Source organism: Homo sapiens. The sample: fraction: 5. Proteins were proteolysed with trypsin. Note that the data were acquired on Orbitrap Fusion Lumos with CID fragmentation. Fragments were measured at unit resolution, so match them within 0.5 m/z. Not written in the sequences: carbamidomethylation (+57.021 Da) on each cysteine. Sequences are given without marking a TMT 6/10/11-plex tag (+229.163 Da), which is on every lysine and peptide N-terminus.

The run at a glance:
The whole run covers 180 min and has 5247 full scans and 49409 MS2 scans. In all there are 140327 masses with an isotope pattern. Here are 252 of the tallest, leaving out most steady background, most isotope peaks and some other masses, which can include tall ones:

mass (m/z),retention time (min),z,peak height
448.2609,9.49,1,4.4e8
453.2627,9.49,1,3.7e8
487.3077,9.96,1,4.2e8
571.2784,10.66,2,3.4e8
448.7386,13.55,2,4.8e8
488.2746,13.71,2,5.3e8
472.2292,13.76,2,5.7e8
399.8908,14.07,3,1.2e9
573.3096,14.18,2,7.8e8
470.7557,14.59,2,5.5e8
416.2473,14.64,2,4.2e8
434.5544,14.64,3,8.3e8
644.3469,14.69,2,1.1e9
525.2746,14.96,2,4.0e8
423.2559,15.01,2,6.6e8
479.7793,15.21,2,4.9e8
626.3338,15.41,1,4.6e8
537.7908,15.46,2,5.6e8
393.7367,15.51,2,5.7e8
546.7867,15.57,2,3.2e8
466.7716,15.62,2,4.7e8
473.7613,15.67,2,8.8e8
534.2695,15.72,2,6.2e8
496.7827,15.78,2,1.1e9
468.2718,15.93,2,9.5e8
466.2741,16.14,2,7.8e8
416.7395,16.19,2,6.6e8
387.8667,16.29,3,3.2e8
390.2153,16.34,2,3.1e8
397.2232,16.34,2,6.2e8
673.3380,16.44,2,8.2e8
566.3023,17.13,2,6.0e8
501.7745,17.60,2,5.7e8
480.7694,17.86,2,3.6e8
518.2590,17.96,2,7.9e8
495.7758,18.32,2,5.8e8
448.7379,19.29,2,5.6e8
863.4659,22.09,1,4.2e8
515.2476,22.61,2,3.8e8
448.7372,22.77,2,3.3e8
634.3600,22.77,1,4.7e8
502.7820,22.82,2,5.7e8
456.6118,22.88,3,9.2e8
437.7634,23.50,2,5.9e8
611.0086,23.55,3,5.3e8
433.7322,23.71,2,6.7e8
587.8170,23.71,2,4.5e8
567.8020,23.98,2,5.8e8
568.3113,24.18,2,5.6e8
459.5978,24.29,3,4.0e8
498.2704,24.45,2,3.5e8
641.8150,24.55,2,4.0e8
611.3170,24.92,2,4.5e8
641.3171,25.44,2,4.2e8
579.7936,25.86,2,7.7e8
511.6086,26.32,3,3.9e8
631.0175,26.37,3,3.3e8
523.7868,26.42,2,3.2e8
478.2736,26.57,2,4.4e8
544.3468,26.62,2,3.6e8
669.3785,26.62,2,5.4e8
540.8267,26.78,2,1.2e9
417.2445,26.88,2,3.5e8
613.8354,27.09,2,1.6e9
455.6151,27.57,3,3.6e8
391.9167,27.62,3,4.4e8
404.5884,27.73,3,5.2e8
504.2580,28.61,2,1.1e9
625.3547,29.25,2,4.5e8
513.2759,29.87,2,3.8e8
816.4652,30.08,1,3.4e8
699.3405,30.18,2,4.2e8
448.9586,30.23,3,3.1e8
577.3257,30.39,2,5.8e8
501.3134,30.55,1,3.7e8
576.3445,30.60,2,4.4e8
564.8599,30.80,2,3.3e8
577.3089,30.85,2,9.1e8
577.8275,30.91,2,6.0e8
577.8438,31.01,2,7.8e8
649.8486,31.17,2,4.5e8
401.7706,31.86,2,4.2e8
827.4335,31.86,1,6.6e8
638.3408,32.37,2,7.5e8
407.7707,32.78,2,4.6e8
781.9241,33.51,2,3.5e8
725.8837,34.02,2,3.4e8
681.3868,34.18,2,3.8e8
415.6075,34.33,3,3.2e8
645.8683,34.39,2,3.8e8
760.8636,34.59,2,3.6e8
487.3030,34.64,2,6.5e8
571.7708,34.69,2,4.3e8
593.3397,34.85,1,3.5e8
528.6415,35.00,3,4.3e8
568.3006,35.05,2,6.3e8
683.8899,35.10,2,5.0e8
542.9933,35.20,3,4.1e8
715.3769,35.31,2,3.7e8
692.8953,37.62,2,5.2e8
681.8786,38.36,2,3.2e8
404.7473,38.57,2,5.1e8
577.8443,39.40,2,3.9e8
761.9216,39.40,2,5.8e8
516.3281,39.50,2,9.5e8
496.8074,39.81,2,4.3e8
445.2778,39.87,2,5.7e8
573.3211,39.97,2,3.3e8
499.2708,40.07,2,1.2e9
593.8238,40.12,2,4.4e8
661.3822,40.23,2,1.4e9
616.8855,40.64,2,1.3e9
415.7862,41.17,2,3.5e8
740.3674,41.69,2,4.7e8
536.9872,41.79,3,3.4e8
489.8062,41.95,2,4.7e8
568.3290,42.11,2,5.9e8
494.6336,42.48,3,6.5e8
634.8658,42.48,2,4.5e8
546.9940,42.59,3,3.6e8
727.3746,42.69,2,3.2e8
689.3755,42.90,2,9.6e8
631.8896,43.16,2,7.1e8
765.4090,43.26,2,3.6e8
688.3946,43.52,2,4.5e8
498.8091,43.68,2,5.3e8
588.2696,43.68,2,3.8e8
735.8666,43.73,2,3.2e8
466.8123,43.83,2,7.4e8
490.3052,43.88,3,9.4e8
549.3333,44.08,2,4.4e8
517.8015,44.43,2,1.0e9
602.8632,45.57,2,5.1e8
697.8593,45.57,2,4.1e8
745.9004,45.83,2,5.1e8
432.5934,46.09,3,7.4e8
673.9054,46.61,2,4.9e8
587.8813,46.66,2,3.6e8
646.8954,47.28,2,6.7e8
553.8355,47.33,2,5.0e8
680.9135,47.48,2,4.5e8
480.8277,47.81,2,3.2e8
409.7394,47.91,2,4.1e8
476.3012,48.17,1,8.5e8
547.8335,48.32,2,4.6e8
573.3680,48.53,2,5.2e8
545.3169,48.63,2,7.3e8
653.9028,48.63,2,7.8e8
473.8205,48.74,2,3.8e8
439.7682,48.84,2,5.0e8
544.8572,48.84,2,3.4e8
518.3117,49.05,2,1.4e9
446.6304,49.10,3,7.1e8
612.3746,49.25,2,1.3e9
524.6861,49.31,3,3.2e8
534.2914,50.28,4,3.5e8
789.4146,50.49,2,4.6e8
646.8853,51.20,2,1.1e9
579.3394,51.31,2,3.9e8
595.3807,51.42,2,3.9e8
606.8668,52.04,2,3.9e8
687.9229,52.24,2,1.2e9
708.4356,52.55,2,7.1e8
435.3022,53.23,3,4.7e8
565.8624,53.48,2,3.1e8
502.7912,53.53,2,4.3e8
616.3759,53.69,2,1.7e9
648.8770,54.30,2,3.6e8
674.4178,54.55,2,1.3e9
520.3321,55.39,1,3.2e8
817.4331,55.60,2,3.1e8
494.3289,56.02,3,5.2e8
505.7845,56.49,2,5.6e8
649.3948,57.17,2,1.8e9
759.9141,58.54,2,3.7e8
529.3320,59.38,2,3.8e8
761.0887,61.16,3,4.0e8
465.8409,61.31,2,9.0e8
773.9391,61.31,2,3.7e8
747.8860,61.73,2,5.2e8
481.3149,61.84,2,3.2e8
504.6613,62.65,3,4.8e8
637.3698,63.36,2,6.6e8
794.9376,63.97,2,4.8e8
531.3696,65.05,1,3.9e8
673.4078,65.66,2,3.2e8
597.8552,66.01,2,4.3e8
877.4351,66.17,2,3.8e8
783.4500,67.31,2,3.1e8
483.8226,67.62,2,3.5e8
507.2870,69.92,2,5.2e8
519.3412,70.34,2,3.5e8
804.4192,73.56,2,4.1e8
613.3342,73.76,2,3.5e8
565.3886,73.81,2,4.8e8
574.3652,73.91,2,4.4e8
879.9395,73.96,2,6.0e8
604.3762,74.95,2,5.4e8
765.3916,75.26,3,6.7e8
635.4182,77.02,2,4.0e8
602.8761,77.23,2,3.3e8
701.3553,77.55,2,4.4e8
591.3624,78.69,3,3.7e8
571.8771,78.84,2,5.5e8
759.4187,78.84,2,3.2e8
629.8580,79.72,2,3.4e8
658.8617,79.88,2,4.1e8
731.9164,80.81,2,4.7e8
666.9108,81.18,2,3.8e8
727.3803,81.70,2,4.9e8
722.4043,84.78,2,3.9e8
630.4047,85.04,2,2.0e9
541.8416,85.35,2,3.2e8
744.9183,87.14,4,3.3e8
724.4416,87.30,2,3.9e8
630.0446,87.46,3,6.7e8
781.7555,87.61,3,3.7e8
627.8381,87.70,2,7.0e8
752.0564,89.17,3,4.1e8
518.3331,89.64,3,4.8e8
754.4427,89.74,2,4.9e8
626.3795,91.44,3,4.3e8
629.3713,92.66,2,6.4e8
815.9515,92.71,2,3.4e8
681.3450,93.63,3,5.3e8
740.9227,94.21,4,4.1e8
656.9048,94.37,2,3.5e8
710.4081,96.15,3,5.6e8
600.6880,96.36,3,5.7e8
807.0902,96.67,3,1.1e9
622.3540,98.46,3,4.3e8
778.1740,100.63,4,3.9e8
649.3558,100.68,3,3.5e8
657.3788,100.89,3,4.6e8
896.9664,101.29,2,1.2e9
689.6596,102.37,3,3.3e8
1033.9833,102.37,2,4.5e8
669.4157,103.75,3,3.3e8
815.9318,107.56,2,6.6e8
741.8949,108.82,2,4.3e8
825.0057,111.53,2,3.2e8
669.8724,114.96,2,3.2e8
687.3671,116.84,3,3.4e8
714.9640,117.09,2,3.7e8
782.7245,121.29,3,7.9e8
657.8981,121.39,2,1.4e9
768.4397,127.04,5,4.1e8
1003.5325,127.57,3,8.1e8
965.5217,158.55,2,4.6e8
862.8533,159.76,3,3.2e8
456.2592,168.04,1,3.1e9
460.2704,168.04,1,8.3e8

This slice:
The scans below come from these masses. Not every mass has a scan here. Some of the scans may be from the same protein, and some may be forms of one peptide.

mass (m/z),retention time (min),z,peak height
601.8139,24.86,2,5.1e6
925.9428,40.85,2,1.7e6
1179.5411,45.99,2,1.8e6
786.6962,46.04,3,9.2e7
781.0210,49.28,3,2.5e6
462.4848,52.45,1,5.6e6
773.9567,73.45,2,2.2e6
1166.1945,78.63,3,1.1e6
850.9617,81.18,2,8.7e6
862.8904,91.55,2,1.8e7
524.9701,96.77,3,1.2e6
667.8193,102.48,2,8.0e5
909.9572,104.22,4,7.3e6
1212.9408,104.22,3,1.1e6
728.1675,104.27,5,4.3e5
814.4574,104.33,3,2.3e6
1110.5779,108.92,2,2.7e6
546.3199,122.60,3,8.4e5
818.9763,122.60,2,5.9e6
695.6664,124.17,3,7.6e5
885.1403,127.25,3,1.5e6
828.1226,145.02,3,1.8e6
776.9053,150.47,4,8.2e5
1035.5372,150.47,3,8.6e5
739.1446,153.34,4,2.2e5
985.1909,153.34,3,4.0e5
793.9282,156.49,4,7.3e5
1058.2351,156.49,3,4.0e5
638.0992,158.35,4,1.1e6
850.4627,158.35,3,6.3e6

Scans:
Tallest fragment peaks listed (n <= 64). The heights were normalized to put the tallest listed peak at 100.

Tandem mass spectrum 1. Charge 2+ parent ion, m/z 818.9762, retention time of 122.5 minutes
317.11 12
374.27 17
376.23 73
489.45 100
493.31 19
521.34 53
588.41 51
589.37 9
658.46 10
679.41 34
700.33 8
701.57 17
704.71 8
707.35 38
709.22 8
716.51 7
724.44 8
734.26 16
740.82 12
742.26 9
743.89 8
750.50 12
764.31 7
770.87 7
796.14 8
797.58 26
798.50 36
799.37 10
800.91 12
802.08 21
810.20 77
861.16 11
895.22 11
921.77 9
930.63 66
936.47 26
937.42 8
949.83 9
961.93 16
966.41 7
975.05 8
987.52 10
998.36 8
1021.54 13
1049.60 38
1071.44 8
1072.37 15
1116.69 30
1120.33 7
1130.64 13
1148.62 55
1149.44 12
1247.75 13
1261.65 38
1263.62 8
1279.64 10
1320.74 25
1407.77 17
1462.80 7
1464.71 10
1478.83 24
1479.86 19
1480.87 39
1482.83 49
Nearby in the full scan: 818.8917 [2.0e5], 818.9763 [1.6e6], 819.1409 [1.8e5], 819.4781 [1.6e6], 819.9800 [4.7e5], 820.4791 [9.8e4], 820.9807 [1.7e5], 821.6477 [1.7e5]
Possible identities:
1) SGFWDNLVLK (prob. 0.99)
Assignments: y1 +K (376.23), y2 +L (489.45), y3 +V (588.41), y4 +L (701.57), y6 +DN (930.63), y7 +W (1116.69), y8 +F (1263.62), y9 +G (1320.74), b1 +S (317.11), b2 +G (374.27), b3 +F (521.34), b4 +W (707.35), b6 +DN (936.47), b7 +L (1049.60), b8 +V (1148.62), b9 +L (1261.65), y5-H2O (797.58), b8-H2O (1130.64), a3 (493.31), a4 (679.41), a7 (1021.54), precursor-H2O²⁺ (810.20), y3 iso1 (589.37), b6 iso1 (937.42), b8 iso1 (1149.44)

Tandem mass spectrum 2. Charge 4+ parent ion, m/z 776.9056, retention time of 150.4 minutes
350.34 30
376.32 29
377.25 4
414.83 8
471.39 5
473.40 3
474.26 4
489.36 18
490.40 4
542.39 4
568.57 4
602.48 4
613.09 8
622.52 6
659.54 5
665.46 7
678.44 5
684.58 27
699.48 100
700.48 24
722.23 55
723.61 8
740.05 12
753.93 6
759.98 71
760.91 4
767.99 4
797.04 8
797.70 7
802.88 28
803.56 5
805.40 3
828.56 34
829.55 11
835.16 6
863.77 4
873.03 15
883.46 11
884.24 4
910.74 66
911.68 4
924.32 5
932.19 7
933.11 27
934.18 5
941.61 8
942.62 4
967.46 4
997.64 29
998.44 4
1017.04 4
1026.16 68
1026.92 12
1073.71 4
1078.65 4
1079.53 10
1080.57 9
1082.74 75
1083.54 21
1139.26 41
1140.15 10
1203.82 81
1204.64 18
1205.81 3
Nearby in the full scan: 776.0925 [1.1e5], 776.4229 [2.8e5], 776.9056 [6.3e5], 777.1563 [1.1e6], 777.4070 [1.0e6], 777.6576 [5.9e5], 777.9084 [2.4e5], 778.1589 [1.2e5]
Possible identities:
1) YDAMALGNHEFDN[+0.9840]GVEGLIEPLLK (prob. 0.90)
Assignments: y1 +K (376.32), y2 +L (489.36), y3 +L (602.48), y4 +P (699.48), y4²⁺ (350.34), y5 +E (828.56), y5²⁺ (414.83), y6 +I (941.61), b11²⁺ (740.05), b14²⁺ +DN[+0.9840]G (883.46), b15²⁺ +V (933.11), b16²⁺ +E (997.64), b17²⁺ +G (1026.16), b18²⁺ +L (1082.74), b19²⁺ +I (1139.26), b20²⁺ +E (1203.82), y1 iso1 (377.25), y2 iso1 (490.40), y4 iso1 (700.48), y5 iso1 (829.55), y6 iso1 (942.62)

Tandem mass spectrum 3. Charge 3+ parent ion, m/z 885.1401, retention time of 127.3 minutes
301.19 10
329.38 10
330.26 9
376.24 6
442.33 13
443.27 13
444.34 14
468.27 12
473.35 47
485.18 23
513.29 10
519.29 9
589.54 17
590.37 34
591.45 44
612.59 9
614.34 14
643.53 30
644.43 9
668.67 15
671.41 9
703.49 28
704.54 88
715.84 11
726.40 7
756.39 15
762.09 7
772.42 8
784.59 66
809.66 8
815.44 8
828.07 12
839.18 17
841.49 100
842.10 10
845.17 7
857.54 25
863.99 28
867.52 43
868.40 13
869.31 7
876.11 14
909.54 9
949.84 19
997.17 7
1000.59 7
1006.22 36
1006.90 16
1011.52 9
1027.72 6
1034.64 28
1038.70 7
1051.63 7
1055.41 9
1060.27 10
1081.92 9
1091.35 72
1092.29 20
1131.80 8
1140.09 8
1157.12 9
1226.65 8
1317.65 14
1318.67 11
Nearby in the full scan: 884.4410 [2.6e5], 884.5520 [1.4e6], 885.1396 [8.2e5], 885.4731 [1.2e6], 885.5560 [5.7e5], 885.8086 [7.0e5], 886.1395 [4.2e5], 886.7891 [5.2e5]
Possible identities:
1) HTDNVIQWLN[+0.9840]AMDEIGLPK (prob. 0.98)
Assignments: y1 +K (376.24), y2 +P (473.35), y4 +GL (643.53), y5 +I (756.39), y6²⁺ +E (443.27), y7 +D (1000.59), y8 +M (1131.80), y10 +N[+0.9840]A (1317.65), y11²⁺ +L (715.84), b2 +HT (468.27), b6 (909.54), b7²⁺ +Q (519.29), b8²⁺ +W (612.59), b10²⁺ +LN[+0.9840] (726.40), b11²⁺ +A (762.09), b14²⁺ +MDE (949.84), b15²⁺ +I (1006.22), b16²⁺ +G (1034.64), b17²⁺ +L (1091.35), y6-H2O (867.52), b13-H2O²⁺ (876.11), b15-H2O²⁺ (997.17), y4 iso1 (644.43), y6-H2O iso1 (868.40), y10 iso1 (1318.67)

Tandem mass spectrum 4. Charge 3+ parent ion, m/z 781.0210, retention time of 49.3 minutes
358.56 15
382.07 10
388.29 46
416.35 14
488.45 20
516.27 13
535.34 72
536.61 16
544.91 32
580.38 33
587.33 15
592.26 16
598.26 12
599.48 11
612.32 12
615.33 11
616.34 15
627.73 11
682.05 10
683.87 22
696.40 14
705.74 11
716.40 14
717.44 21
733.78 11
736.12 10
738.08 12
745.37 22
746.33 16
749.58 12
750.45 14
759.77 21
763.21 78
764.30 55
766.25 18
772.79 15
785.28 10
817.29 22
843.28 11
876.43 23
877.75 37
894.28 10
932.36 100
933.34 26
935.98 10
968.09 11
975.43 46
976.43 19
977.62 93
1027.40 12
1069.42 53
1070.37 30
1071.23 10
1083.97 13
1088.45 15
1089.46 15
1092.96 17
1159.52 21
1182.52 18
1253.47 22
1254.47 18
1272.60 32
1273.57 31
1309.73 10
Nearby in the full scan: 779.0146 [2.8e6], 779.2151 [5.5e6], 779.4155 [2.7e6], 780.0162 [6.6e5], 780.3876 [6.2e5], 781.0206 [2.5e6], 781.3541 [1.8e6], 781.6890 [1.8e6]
Possible identities:
1) NQDECVIALHDCN[-17.0265]GDVNR (prob. 0.70)
2) another sequence or form (prob. 0.30)
Assignments: y3 +VNR (388.29), y7 (817.29), y8 +D (932.36), y9 +H (1069.42), y9²⁺ (535.34), y10 +L (1182.52), y11 +A (1253.47), y12²⁺ +I (683.87), y15²⁺ +ECV (877.75), b3 +NQD (587.33), b4 +E (716.40), b5 +C (876.43), b6 +V (975.43), b7 +I (1088.45), b7²⁺ (544.91), b8 +A (1159.52), b9 +L (1272.60), b11²⁺ +HD (763.21), b15²⁺ (977.62), b16²⁺ +V (1027.40), b17²⁺ +N (1083.97), b10-H2O²⁺ (696.40), y11²⁺ or b9-H2O²⁺ (627.73), y8 iso1 (933.34), b6 iso1 (976.43), y9 iso1 (1070.37), y11 iso1 (1254.47), b9 iso1 (1273.57)

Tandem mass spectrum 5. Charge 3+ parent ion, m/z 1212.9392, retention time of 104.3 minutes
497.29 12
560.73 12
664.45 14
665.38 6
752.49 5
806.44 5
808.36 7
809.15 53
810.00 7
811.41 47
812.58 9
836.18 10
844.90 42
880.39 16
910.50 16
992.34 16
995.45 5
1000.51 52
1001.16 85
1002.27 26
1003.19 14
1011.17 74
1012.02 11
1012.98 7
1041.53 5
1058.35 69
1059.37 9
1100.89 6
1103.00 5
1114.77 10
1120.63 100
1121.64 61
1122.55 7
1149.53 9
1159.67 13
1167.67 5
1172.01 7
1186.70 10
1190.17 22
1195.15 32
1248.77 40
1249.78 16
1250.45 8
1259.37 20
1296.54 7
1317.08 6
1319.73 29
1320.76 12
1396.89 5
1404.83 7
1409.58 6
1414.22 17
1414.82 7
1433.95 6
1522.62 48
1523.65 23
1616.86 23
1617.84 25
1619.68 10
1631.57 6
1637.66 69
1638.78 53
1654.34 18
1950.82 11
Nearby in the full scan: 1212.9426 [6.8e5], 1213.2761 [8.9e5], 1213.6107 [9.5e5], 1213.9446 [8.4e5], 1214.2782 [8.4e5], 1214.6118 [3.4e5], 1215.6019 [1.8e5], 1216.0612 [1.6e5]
Possible identities:
1) TPSTM[+15.9949]ENDSSNLDPSQAPSLAQPLVFSNSK (prob. 0.90)
Assignments: y4 (664.45), y5 +F (811.41), y6 +V (910.50), y8 +PL (1120.63), y8²⁺ (560.73), y9 +Q (1248.77), y10 +A (1319.73), y13 +PSL (1616.86), y13²⁺ (809.15), y17²⁺ (1000.51), y18²⁺ +D (1058.35), y19²⁺ +L (1114.77), y20²⁺ +N (1172.01), b11 (1409.58), b12 +L (1522.62), b13 +D (1637.66), b17²⁺ (1011.17), b19²⁺ +PS (1103.00), b20²⁺ +L (1159.67), b21²⁺ +A (1195.15), b29²⁺ (1631.57), y11-H2O (1414.82), b3-H2O (497.29), b13-H2O (1619.68), b25-H2O²⁺ (1404.83), y4 iso1 (665.38), y5 iso1 (812.58), y8 iso1 (1121.64), y9 iso1 (1249.78), y10 iso1 (1320.76), b12 iso1 (1523.65), y13 iso1 (1617.84), b13 iso1 (1638.78)

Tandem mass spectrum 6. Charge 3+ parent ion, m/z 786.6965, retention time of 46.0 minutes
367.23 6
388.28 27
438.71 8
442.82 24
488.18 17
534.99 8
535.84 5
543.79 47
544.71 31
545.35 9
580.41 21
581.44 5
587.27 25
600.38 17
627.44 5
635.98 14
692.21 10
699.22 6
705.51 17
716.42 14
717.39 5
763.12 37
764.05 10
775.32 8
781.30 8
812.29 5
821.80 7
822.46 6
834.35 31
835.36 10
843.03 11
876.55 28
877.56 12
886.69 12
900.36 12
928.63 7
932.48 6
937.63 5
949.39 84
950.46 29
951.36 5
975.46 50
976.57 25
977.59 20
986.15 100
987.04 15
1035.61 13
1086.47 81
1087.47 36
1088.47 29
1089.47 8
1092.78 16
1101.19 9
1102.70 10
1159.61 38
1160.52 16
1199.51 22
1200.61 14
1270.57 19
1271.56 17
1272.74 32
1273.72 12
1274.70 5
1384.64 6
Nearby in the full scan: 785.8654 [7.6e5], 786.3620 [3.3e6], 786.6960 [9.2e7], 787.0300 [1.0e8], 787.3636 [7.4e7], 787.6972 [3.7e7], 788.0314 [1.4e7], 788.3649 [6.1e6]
Possible identities:
1) NQDECVIALHDCNGDVNR (prob. 0.99)
Assignments: y3 +VNR (388.28), y7 (834.35), y8 +D (949.39), y9 +H (1086.47), y9²⁺ (543.79), y10 +L (1199.51), y10²⁺ (600.38), y11 +A (1270.57), y11²⁺ (635.98), y12²⁺ +I (692.21), y14²⁺ +CV (821.80), y15²⁺ +E (886.69), b3 +NQD (587.27), b4 +E (716.42), b5²⁺ +C (438.71), b6 +V (975.46), b8 +IA (1159.61), b8²⁺ (580.41), b9 +L (1272.74), b10²⁺ +H (705.51), b11²⁺ +D (763.12), b12²⁺ +C (843.03), b13²⁺ +N (900.36), b14²⁺ +G (928.63), b15²⁺ +D (986.15), b16²⁺ +V (1035.61), b17²⁺ +N (1092.78), y8-NH3 (932.48), b4 iso1 (717.39), y7 iso1 (835.36), y8 iso1 (950.46), b6 iso1 (976.57), y9 iso1 (1087.47), b8 iso1 (1160.52), y10 iso1 (1200.61), y11 iso1 (1271.56), b9 iso1 (1273.72)

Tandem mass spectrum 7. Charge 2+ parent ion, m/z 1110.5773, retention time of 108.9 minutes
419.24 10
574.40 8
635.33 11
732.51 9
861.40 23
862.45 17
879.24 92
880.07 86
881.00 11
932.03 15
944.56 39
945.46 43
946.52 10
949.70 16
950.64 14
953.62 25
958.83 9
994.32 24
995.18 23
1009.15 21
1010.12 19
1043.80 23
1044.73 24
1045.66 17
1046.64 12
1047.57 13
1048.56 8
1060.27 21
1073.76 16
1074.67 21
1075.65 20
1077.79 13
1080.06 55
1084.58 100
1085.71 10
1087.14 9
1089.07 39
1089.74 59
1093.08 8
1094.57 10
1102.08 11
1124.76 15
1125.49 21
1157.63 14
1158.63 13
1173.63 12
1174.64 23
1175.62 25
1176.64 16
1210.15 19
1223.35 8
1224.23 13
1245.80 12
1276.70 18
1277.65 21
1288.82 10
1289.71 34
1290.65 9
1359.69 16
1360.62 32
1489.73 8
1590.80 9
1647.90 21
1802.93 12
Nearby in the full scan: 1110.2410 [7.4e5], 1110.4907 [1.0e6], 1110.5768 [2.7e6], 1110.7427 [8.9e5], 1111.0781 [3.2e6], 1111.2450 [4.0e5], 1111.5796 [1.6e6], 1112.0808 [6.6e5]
Possible identities:
1) GSSLGTEWQTPVISEPFR (prob. 0.99)
Assignments: y3 +PFR (419.24), y5 +SE (635.33), y8 +PVI (944.56), y10 +QT (1173.63), y11 +W (1359.69), b4 (574.40), b6 +GT (732.51), b7 +E (861.40), b8 +W (1047.57), b9 +Q (1175.62), b10 +T (1276.70), b9-H2O (1157.63), b8 iso1 (1048.56), b9 iso1 (1176.64)

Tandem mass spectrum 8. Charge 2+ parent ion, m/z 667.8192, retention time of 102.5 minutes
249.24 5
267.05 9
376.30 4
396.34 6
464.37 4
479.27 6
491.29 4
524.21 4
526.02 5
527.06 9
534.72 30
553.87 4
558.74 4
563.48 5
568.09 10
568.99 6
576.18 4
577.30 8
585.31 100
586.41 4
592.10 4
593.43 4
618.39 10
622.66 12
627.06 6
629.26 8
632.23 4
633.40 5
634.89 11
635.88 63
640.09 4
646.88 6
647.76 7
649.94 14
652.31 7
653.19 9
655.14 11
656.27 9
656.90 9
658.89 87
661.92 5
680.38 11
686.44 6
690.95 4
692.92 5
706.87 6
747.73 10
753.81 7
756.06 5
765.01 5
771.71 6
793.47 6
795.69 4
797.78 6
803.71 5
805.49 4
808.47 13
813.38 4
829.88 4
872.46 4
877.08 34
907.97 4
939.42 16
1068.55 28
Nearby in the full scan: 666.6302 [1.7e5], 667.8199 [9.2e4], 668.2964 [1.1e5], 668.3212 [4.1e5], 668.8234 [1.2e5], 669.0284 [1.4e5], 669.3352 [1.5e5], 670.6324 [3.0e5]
Possible identities:
1) FM[+15.9949]GVQMETF (prob. 0.99)
Assignments: y2 +TF (267.05), y4 +ME (527.06), y5 +Q (655.14), b2 +FM[+15.9949] (524.21), b4 +GV (680.38), b5 +Q (808.47), b6 +M (939.42), b7 +E (1068.55), a4 (652.31), precursor-H2O²⁺ (658.89)

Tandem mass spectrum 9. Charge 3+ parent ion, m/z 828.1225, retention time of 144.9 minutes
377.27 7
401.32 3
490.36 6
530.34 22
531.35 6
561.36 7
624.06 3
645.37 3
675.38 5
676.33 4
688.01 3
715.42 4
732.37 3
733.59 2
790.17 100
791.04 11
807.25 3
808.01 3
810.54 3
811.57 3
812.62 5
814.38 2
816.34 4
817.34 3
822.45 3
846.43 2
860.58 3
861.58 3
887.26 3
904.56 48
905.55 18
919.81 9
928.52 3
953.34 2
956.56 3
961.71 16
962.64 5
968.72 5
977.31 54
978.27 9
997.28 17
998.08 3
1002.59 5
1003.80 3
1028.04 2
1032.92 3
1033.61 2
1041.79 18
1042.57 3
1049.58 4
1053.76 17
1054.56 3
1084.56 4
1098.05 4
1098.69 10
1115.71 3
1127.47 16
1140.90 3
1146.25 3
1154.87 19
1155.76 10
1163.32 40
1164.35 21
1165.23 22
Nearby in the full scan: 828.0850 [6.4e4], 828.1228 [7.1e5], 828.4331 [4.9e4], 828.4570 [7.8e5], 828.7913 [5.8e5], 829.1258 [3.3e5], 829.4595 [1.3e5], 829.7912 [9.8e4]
Possible identities:
1) FLANGGDGFQMIKDELLR (prob. 0.99)
Assignments: y3 +LLR (401.32), y4 +E (530.34), y5 +D (645.37), y6 +K (1002.59), y7 +I (1115.71), y9²⁺ +QM (688.01), y11²⁺ +GF (790.17), y15²⁺ (961.71), y16²⁺ +A (997.28), y17²⁺ +L (1053.76), b1 +F (377.27), b2 +L (490.36), b3 +A (561.36), b4 +N (675.38), b13²⁺ (919.81), b14²⁺ +D (977.31), b15²⁺ +E (1041.79), b16²⁺ +L (1098.05), b17²⁺ +L (1154.87), b5-NH3 (715.42), y14²⁺ or b7 (904.56), y4 iso1 (531.35)

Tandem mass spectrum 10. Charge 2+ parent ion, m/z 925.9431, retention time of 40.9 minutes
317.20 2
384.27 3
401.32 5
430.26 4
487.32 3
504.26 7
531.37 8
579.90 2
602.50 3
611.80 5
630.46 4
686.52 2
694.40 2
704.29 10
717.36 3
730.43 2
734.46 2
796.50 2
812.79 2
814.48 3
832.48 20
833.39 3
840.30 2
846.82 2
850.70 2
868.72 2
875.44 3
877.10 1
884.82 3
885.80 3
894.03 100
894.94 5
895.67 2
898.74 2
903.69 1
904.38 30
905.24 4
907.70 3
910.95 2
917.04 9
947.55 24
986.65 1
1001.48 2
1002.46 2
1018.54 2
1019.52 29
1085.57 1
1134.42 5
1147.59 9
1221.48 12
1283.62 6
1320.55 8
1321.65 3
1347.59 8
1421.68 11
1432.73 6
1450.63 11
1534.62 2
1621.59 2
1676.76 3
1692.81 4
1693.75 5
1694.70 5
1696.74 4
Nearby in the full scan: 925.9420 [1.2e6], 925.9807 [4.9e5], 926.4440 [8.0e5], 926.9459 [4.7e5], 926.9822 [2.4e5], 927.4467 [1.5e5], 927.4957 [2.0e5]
Possible identities:
1) SLTVSDDAESSEPER (prob. 0.99)
Assignments: y3 +PER (401.32), y6 +SSE (704.29), y8 +AE (904.38), y9 +D (1019.52), y10 +D (1134.42), y11 +S (1221.48), y12 +V (1320.55), y13 +T (1421.68), b1 +S (317.20), b2 +L (430.26), b3 +T (531.37), b4 +V (630.46), b5 +S (717.36), b6 +D (832.48), b7 +D (947.55), b8 +A (1018.54), b9 +E (1147.59), b11 +SS (1321.65), b12 +E (1450.63), b14 +PE (1676.76), y3-NH3 (384.27), b6-H2O (814.48), b12-H2O (1432.73), a4 (602.50), precursor-H2O²⁺ (917.04), y8 iso1 (905.24)

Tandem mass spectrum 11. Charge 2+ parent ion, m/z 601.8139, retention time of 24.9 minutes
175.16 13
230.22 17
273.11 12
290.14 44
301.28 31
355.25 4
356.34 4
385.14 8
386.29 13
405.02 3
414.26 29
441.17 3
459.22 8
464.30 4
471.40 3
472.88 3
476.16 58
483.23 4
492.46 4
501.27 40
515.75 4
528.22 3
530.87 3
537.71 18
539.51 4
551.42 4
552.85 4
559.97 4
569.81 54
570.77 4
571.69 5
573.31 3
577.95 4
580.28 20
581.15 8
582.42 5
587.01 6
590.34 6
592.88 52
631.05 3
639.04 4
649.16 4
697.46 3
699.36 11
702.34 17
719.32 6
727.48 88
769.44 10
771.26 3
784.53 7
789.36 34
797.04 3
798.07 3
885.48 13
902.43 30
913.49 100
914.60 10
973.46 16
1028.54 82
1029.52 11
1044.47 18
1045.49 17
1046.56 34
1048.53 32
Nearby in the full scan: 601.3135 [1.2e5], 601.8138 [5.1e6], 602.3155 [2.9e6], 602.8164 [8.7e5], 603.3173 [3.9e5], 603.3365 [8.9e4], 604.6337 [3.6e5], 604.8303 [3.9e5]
Possible identities:
1) AISPEGEDR (prob. 0.99)
Assignments: y1 +R (175.16), y2 +D (290.14), y4 +GE (476.16), y6 +PE (702.34), y7 +S (789.36), y8 +I (902.43), b1 +A (301.28), b2 +I (414.26), b3 +S (501.27), b5 +PE (727.48), b6 +G (784.53), b7 +E (913.49), b8 +D (1028.54), y4-NH3 (459.22), y7-H2O (771.26), b3-H2O (483.23), a2 (386.29), y2-NH3 or a1 (273.11), a7 or y8-NH3 (885.48), precursor-H2O²⁺ (592.88), b7 iso1 (914.60), b8 iso1 (1029.52)

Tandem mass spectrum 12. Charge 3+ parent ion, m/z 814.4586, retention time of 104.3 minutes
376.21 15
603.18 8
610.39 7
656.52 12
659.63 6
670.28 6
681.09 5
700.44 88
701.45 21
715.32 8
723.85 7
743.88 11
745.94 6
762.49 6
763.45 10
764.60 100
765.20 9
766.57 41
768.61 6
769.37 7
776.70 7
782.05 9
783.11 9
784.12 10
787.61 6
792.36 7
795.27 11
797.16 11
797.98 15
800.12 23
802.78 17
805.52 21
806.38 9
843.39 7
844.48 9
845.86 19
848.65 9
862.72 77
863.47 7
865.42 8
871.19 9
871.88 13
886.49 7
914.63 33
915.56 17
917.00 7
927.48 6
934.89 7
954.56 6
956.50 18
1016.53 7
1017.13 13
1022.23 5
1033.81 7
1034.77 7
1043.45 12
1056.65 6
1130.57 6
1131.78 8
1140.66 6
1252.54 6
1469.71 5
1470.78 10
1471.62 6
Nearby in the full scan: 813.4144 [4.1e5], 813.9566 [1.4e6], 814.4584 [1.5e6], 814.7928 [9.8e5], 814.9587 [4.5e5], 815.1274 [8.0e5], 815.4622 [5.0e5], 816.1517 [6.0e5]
Possible identities:
1) DNGDLVLSSPSNVTLPQVK (prob. 0.99)
Assignments: y1 +K (376.21), y4 +PQV (700.44), y6 +TL (914.63), y10²⁺ (656.52), y12²⁺ +SS (743.88), y13²⁺ +L (800.12), b6 (843.39), b7 +L (956.50), b8 +S (1043.45), b9 +S (1130.57), b12²⁺ +PSN (715.32), b13²⁺ +V (764.60), b15²⁺ +TL (871.88), y16-H2O²⁺ (954.56), b15-H2O²⁺ (862.72), y4 iso1 (701.45), y6 iso1 (915.56)

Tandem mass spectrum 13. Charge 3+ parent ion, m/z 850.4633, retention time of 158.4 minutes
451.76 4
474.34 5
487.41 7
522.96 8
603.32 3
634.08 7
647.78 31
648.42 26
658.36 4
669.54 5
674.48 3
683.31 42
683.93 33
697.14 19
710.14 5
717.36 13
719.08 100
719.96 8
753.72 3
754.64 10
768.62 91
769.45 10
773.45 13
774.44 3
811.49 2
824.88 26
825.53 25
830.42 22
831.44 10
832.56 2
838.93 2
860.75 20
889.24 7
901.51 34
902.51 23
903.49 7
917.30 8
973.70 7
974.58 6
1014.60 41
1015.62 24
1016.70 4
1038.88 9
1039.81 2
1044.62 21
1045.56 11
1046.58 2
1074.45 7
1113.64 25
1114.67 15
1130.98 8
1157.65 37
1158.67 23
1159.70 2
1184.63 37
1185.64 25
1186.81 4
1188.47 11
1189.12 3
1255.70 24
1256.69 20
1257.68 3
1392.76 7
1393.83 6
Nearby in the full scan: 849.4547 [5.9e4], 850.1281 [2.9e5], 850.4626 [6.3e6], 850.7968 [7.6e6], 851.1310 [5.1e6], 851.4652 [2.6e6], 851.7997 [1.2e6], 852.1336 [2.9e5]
Possible identities:
1) ELSVDEAALHAAVIAINEAIDR (prob. 0.99)
Assignments: y4 (474.34), y5 +E (603.32), y6 +N (717.36), y7 +I (830.42), y8 +A (901.51), y9 +I (1014.60), y10 +V (1113.64), y11 +A (1184.63), y12 +A (1255.70), y13 +H (1392.76), y13²⁺ (697.14), y14²⁺ +L (753.72), y17²⁺ +EAA (889.24), b4 (658.36), b5 +D (773.45), b8 +EAA (1044.62), b9 +L (1157.65), b10²⁺ +H (647.78), b11²⁺ +A (683.31), b12²⁺ +A (719.08), b13²⁺ +V (768.62), b15²⁺ +IA (860.75), b18²⁺ +INE (1038.88), b20²⁺ +AI (1130.98), b21²⁺ +D (1188.47), b11-H2O²⁺ (674.48), b14²⁺ or y16²⁺ (824.88), b5 iso1 (774.44), y7 iso1 (831.44), y9 iso1 (1015.62), b8 iso1 (1045.56), y10 iso1 (1114.67), b9 iso1 (1158.67), y11 iso1 (1185.64), y12 iso1 (1256.69), y13 iso1 (1393.83)

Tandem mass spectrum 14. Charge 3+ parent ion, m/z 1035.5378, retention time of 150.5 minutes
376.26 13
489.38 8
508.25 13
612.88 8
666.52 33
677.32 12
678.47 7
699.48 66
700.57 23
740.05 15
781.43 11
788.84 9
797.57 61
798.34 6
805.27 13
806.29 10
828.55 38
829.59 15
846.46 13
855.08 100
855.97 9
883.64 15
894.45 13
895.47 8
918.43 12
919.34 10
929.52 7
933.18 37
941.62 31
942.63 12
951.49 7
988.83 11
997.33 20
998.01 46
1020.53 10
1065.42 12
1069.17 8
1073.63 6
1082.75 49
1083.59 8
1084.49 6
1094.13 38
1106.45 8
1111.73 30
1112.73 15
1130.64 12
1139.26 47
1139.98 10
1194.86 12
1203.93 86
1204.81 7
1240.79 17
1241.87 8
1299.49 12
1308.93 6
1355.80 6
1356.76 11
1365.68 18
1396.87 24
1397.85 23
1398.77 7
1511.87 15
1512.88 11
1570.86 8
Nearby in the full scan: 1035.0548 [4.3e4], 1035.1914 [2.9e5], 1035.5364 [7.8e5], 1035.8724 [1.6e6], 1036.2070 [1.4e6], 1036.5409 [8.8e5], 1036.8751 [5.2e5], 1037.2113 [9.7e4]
The same neutral mass as scan 2, in a different charge state and at about the same time. Recurring here: scan 2's b18²⁺, b19²⁺, b20²⁺, y1, y2, y4, y5 and y6.
Possible identities:
1) YDAMALGNHEFDN[+0.9840]GVEGLIEPLLK (prob. 0.98)
Assignments: y1 +K (376.26), y2 +L (489.38), y4 +PL (699.48), y5 +E (828.55), y6 +I (941.62), y8 +GL (1111.73), y9 +E (1240.79), y11 +GV (1396.87), y12 +N[+0.9840] (1511.87), y16²⁺ (1020.53), y18²⁺ +GN (1106.45), b2 +YD (508.25), b5 +AMA (781.43), b6 +L (894.45), b7 +G (951.49), b8 +N (1065.42), b10²⁺ +HE (666.52), b11²⁺ +F (740.05), b12²⁺ +D (797.57), b13²⁺ +N[+0.9840] (855.08), b14²⁺ +G (883.64), b15²⁺ +V (933.18), b16²⁺ +E (997.33), b18²⁺ +GL (1082.75), b19²⁺ +I (1139.26), b20²⁺ +E (1203.93), b22²⁺ +PL (1308.93), b18-H2O²⁺ (1073.63), b12-NH3²⁺ or b12-H2O²⁺ (788.84), y22²⁺ or b22-H2O²⁺ (1299.49), y4 iso1 (700.57), y5 iso1 (829.59), b6 iso1 (895.47), y6 iso1 (942.63), y8 iso1 (1112.73), y9 iso1 (1241.87), y11 iso1 (1397.85), y12 iso1 (1512.88)

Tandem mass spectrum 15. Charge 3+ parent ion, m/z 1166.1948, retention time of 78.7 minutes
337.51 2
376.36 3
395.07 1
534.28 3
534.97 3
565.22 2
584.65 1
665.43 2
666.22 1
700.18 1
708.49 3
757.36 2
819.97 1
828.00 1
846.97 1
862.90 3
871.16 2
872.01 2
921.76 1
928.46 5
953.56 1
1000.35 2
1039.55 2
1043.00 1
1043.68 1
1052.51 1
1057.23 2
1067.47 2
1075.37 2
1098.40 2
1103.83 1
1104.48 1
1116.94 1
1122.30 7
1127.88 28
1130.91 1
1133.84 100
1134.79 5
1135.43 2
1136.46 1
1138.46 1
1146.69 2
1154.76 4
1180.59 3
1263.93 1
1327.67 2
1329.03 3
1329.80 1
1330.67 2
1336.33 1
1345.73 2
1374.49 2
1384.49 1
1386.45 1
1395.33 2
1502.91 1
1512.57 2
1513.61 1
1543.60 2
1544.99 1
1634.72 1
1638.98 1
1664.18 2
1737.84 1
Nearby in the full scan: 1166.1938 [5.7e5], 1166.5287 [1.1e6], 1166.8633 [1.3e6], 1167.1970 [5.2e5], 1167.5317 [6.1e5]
Possible identities:
1) SKDYDVYS[+79.9663]DNDICSQESEDNFAK (prob. 0.98)
Assignments: y1 +K (376.36), y4 +NFA (708.49), y11 (1543.60), b5²⁺ (534.28), b7²⁺ +VY (665.43), b11-H3PO4²⁺ (872.01), b12-H3PO4²⁺ (928.46), b16-H3PO4²⁺ (1180.59), b22-H3PO4²⁺ (1512.57), precursor-H3PO4³⁺ (1133.84)

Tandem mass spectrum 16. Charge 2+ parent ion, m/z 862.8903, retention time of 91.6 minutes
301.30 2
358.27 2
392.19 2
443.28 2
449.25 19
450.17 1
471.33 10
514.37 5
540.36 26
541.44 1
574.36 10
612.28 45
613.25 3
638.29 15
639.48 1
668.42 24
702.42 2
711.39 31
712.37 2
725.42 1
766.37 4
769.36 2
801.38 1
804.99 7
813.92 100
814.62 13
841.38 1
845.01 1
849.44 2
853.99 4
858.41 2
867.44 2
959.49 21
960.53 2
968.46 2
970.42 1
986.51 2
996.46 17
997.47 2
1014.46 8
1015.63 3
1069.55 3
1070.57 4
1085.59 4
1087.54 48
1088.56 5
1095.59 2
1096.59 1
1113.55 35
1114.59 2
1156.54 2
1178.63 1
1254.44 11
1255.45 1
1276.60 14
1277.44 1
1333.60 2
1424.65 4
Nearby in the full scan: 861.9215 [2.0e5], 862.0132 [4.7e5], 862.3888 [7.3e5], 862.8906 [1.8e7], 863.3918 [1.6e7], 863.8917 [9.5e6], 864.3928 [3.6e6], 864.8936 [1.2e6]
Possible identities:
1) QTDHRMAGQS[+79.9663]ER (prob. 0.50)
2) another sequence or form (prob. 0.50)
Assignments: y3 +S[+79.9663]ER (471.33), y7 (858.41), y8 +R (1014.46), b1 +Q (358.27), b3 +TD (574.36), b4 +H (711.39), b5 +R (867.44), b7 +MA (1069.55), y5-H2O (638.29), y8-H2O (996.46), b5-H2O (849.44), precursor-H3PO4²⁺ (813.92), precursor-H2O²⁺ (853.99), y5-H2O iso1 (639.48), b4 iso1 (712.37), y8 iso1 (1015.63)

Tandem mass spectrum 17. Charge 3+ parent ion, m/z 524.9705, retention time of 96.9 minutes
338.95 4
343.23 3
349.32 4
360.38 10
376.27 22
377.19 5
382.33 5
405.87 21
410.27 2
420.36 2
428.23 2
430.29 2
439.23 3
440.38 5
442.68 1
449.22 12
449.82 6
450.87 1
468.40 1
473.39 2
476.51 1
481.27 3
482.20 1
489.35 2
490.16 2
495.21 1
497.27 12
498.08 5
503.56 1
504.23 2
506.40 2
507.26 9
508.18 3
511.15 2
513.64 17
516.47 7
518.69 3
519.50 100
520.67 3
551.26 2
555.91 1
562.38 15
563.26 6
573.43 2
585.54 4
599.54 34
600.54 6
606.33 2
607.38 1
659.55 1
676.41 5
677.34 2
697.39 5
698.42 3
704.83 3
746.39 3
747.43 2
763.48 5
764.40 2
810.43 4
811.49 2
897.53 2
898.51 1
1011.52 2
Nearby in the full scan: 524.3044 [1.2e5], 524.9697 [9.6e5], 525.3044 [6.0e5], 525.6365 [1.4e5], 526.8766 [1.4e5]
Possible identities:
1) IPPCISNWK (prob. 0.99)
Assignments: y1 +K (376.27), y2 +W (562.38), y3 +N (676.41), y4 +S (763.48), y4²⁺ (382.33), b1 +I (343.23), b4 +PPC (697.39), b5 +I (810.43), b5²⁺ (405.87), b6 +S (897.53), b6²⁺ (449.22), b7 +N (1011.52), b8²⁺ +W (599.54), b7-H2O²⁺ (497.27), y1 iso1 (377.19), y2 iso1 (563.26), y3 iso1 (677.34), b4 iso1 (698.42), y4 iso1 (764.40), b5 iso1 (811.49), b6 iso1 (898.51)

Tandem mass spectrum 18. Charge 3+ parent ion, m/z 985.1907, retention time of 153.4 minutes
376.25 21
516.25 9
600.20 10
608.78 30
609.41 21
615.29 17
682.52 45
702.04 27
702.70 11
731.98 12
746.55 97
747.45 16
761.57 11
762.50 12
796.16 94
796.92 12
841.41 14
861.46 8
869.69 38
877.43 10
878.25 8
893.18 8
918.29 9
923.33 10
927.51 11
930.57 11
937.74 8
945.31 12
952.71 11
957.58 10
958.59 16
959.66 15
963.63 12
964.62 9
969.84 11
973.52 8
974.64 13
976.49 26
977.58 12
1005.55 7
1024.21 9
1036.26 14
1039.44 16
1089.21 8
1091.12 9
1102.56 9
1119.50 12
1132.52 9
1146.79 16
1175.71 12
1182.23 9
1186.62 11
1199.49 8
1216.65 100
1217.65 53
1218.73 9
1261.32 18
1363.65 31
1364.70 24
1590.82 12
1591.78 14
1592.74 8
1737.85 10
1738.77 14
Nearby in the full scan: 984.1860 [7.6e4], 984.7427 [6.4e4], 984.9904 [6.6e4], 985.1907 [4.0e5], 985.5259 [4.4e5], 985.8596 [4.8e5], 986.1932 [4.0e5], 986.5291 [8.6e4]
Possible identities:
1) GIGMGMTVPISFAVFPNEDGSLQK (prob. 0.99)
Assignments: y1 +K (376.25), y5 (761.57), y7 +ED (1005.55), y8 +N (1119.50), y9 +P (1216.65), y9²⁺ (608.78), y10 +F (1363.65), y10²⁺ (682.52), y11²⁺ +V (731.98), y13²⁺ +FA (841.41), b7 (877.43), b8 +V (976.49), b10 +PI (1186.62), b13²⁺ +SFA (746.55), b14 +V (1590.82), b14²⁺ (796.16), b15 +F (1737.85), b15²⁺ (869.69), b16²⁺ +P (918.29), y8-NH3 (1102.56), y9-NH3 (1199.49), b8-H2O (958.59), b12-H2O²⁺ (702.04), b18²⁺ or y17²⁺ (1039.44), b8 iso1 (977.58), y9 iso1 (1217.65), y10 iso1 (1364.70), b14 iso1 (1591.78)

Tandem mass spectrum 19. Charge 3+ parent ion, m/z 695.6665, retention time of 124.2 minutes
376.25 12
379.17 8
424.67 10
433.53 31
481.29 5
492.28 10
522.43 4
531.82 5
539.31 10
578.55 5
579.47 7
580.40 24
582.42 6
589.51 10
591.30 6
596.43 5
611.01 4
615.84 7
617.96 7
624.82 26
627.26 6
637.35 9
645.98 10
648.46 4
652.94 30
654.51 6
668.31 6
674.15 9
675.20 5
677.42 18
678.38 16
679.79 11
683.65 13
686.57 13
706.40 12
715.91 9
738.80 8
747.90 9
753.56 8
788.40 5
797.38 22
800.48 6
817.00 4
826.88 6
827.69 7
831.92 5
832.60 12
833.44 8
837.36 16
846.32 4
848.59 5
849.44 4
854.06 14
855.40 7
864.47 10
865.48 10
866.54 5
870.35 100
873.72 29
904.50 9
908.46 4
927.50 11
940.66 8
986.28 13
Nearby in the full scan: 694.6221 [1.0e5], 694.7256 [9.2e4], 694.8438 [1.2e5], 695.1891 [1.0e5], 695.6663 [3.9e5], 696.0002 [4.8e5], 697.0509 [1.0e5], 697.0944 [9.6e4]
Possible identities:
1) LDLM[+15.9949]DAGTDAMDVLM[+15.9949]GR (prob. 0.90)
Assignments: y3 +M[+15.9949]GR (379.17), y4 +L (492.28), y6 +DV (706.40), y7 +M (837.36), y8 +A (908.46), b6 (904.50), b8²⁺ +GT (531.82), b9²⁺ +D (589.51), b10²⁺ +A (624.82), b12²⁺ +MD (747.90), b13²⁺ +V (797.38), b14²⁺ +L (854.06), b15²⁺ +M[+15.9949] (927.50), b9-H2O²⁺ (580.40)

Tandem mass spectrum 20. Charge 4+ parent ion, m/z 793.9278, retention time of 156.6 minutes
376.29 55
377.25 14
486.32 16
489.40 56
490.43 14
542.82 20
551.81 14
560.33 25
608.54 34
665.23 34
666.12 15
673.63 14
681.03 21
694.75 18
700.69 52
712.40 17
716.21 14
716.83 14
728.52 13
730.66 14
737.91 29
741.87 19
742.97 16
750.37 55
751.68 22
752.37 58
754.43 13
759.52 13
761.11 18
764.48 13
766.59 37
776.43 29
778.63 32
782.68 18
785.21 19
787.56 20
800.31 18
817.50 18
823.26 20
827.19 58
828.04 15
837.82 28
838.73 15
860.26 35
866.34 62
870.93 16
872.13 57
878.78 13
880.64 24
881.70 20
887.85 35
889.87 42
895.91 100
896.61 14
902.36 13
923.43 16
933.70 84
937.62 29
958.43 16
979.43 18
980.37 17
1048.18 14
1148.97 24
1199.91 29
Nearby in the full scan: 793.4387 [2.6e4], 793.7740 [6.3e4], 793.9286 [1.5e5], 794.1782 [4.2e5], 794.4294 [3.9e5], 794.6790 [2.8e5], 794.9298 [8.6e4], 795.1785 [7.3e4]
Possible identities:
1) FISNPNSIILAVTAANTDMATSEALK with a sodium ion in place of a proton (+21.982 Da) (unlocalised) (prob. 0.90)
Assignments: y1 +K (376.29), y2 +L (489.40), y3 +A (560.33), y5 +SE (776.43), y13²⁺ (787.56), y14²⁺ +T (837.82), y15²⁺ +V (887.85), y16²⁺ +A (923.43), b6 (902.36), b20²⁺ (1148.97), y5-NH3 (759.52), b14-H2O²⁺ (827.19), y17²⁺ or b17²⁺ (979.43)

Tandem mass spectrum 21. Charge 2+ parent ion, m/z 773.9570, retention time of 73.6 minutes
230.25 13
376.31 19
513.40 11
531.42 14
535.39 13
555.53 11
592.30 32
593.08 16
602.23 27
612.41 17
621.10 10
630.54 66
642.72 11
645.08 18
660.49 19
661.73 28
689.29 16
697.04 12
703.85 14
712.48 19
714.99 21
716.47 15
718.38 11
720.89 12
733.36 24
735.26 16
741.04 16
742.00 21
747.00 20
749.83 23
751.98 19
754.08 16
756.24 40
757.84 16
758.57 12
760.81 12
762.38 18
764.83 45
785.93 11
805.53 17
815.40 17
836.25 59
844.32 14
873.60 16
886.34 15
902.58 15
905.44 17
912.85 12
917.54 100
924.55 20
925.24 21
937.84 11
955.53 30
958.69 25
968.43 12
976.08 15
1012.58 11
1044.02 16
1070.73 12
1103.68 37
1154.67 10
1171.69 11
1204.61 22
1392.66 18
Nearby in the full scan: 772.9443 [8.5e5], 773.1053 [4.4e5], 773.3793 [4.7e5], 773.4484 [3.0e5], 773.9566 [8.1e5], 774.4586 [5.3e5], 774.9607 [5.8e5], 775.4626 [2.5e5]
Possible identities:
1) ITSVPLDSEK (prob. 0.99)
Assignments: y1 +K (376.31), y3 +SE (592.30), y6 +PLD (917.54), y8 +SV (1103.68), y9 +T (1204.61), b3 +ITS (531.42), b4 +V (630.54), b7 +PLD (955.53), b9 +SE (1171.69), y4-H2O (689.29), b3-H2O (513.40), b4-H2O (612.41), precursor-H2O²⁺ (764.83)

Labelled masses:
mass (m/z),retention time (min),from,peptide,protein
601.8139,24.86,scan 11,AISPEGEDR,ARHGAP32
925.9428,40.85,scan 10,SLTVSDDAESSEPER,BOD1L1
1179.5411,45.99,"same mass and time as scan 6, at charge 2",NQDECVIALHDCNGDVNR,UBAP2L
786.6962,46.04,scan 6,NQDECVIALHDCNGDVNR,UBAP2L
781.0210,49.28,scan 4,NQDECVIALHDCN[-17.0265]GDVNR (uncertain),"UBAP2L, if the peptide is right"
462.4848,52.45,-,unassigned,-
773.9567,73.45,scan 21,ITSVPLDSEK,ARHGAP32
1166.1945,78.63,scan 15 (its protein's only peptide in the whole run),SKDYDVYS[+79.9663]DNDICSQESEDNFAK,ZC3H8 (rests on one peptide)
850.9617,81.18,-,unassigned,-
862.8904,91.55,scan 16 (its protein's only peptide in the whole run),QTDHRMAGQS[+79.9663]ER (uncertain),"TEX55, if the peptide is right (rests on one peptide)"
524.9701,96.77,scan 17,IPPCISNWK,SNW1
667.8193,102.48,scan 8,FM[+15.9949]GVQMETF,IQGAP1
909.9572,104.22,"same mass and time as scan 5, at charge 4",TPSTM[+15.9949]ENDSSNLDPSQAPSLAQPLVFSNSK,UBAP2L
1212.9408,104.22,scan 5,TPSTM[+15.9949]ENDSSNLDPSQAPSLAQPLVFSNSK,UBAP2L
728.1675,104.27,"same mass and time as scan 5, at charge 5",TPSTM[+15.9949]ENDSSNLDPSQAPSLAQPLVFSNSK,UBAP2L
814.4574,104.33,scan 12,DNGDLVLSSPSNVTLPQVK,NR3C1
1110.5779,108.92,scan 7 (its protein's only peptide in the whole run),GSSLGTEWQTPVISEPFR,CEP85 (rests on one peptide)
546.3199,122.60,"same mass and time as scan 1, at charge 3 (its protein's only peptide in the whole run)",SGFWDNLVLK,TDRP (rests on one peptide)
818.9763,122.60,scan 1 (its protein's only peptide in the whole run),SGFWDNLVLK,TDRP (rests on one peptide)
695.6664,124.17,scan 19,LDLM[+15.9949]DAGTDAMDVLM[+15.9949]GR,DNM1L
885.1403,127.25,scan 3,HTDNVIQWLN[+0.9840]AMDEIGLPK,IQGAP1
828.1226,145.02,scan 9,FLANGGDGFQMIKDELLR,NT5E
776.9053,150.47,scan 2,YDAMALGNHEFDN[+0.9840]GVEGLIEPLLK,NT5E
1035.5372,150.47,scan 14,YDAMALGNHEFDN[+0.9840]GVEGLIEPLLK,NT5E
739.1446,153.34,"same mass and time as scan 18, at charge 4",GIGMGMTVPISFAVFPNEDGSLQK,HEBP1
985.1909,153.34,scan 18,GIGMGMTVPISFAVFPNEDGSLQK,HEBP1
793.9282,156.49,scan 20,"FISNPNSIILAVTAANTDMATSEALK and a sodium ion in place of a proton (+21.982 Da), position not fixed by the fragments",DNM1L
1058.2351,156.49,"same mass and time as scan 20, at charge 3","FISNPNSIILAVTAANTDMATSEALK plus a sodium ion in place of a proton (+21.982 Da), site not determined",DNM1L
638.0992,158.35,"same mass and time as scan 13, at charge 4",ELSVDEAALHAAVIAINEAIDR,IQGAP1
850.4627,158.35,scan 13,ELSVDEAALHAAVIAINEAIDR,IQGAP1

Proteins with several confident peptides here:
- Scans 2, 9 and 14: 2 peptides of 5'-nucleotidase (NT5E, P21589). These scans cover residues 110-133 and 500-517 of its 574 residues.
- Scans 3, 8 and 13: 3 peptides of Ras GTPase-activating-like protein IQGAP1 (IQGAP1, P46940). These scans cover residues 112-130, 209-230 and 1607-1615 of its 1657 residues.
- Scans 5 and 6: 2 peptides of Ubiquitin-associated protein 2-like (UBAP2L, Q14157). These scans cover residues 64-81 and 291-320 of its 1087 residues. Scan 4 may belong here too.
- Scans 11 and 21: 2 peptides of Rho GTPase-activating protein 32 (ARHGAP32, A7KAX9). These scans cover residues 1166-1175 and 1818-1826 of its 2087 residues.
- Scans 19 and 20: 2 peptides of Dynamin-1-like protein (DNM1L, O00429). These scans cover residues 173-198 and 217-233 of its 736 residues.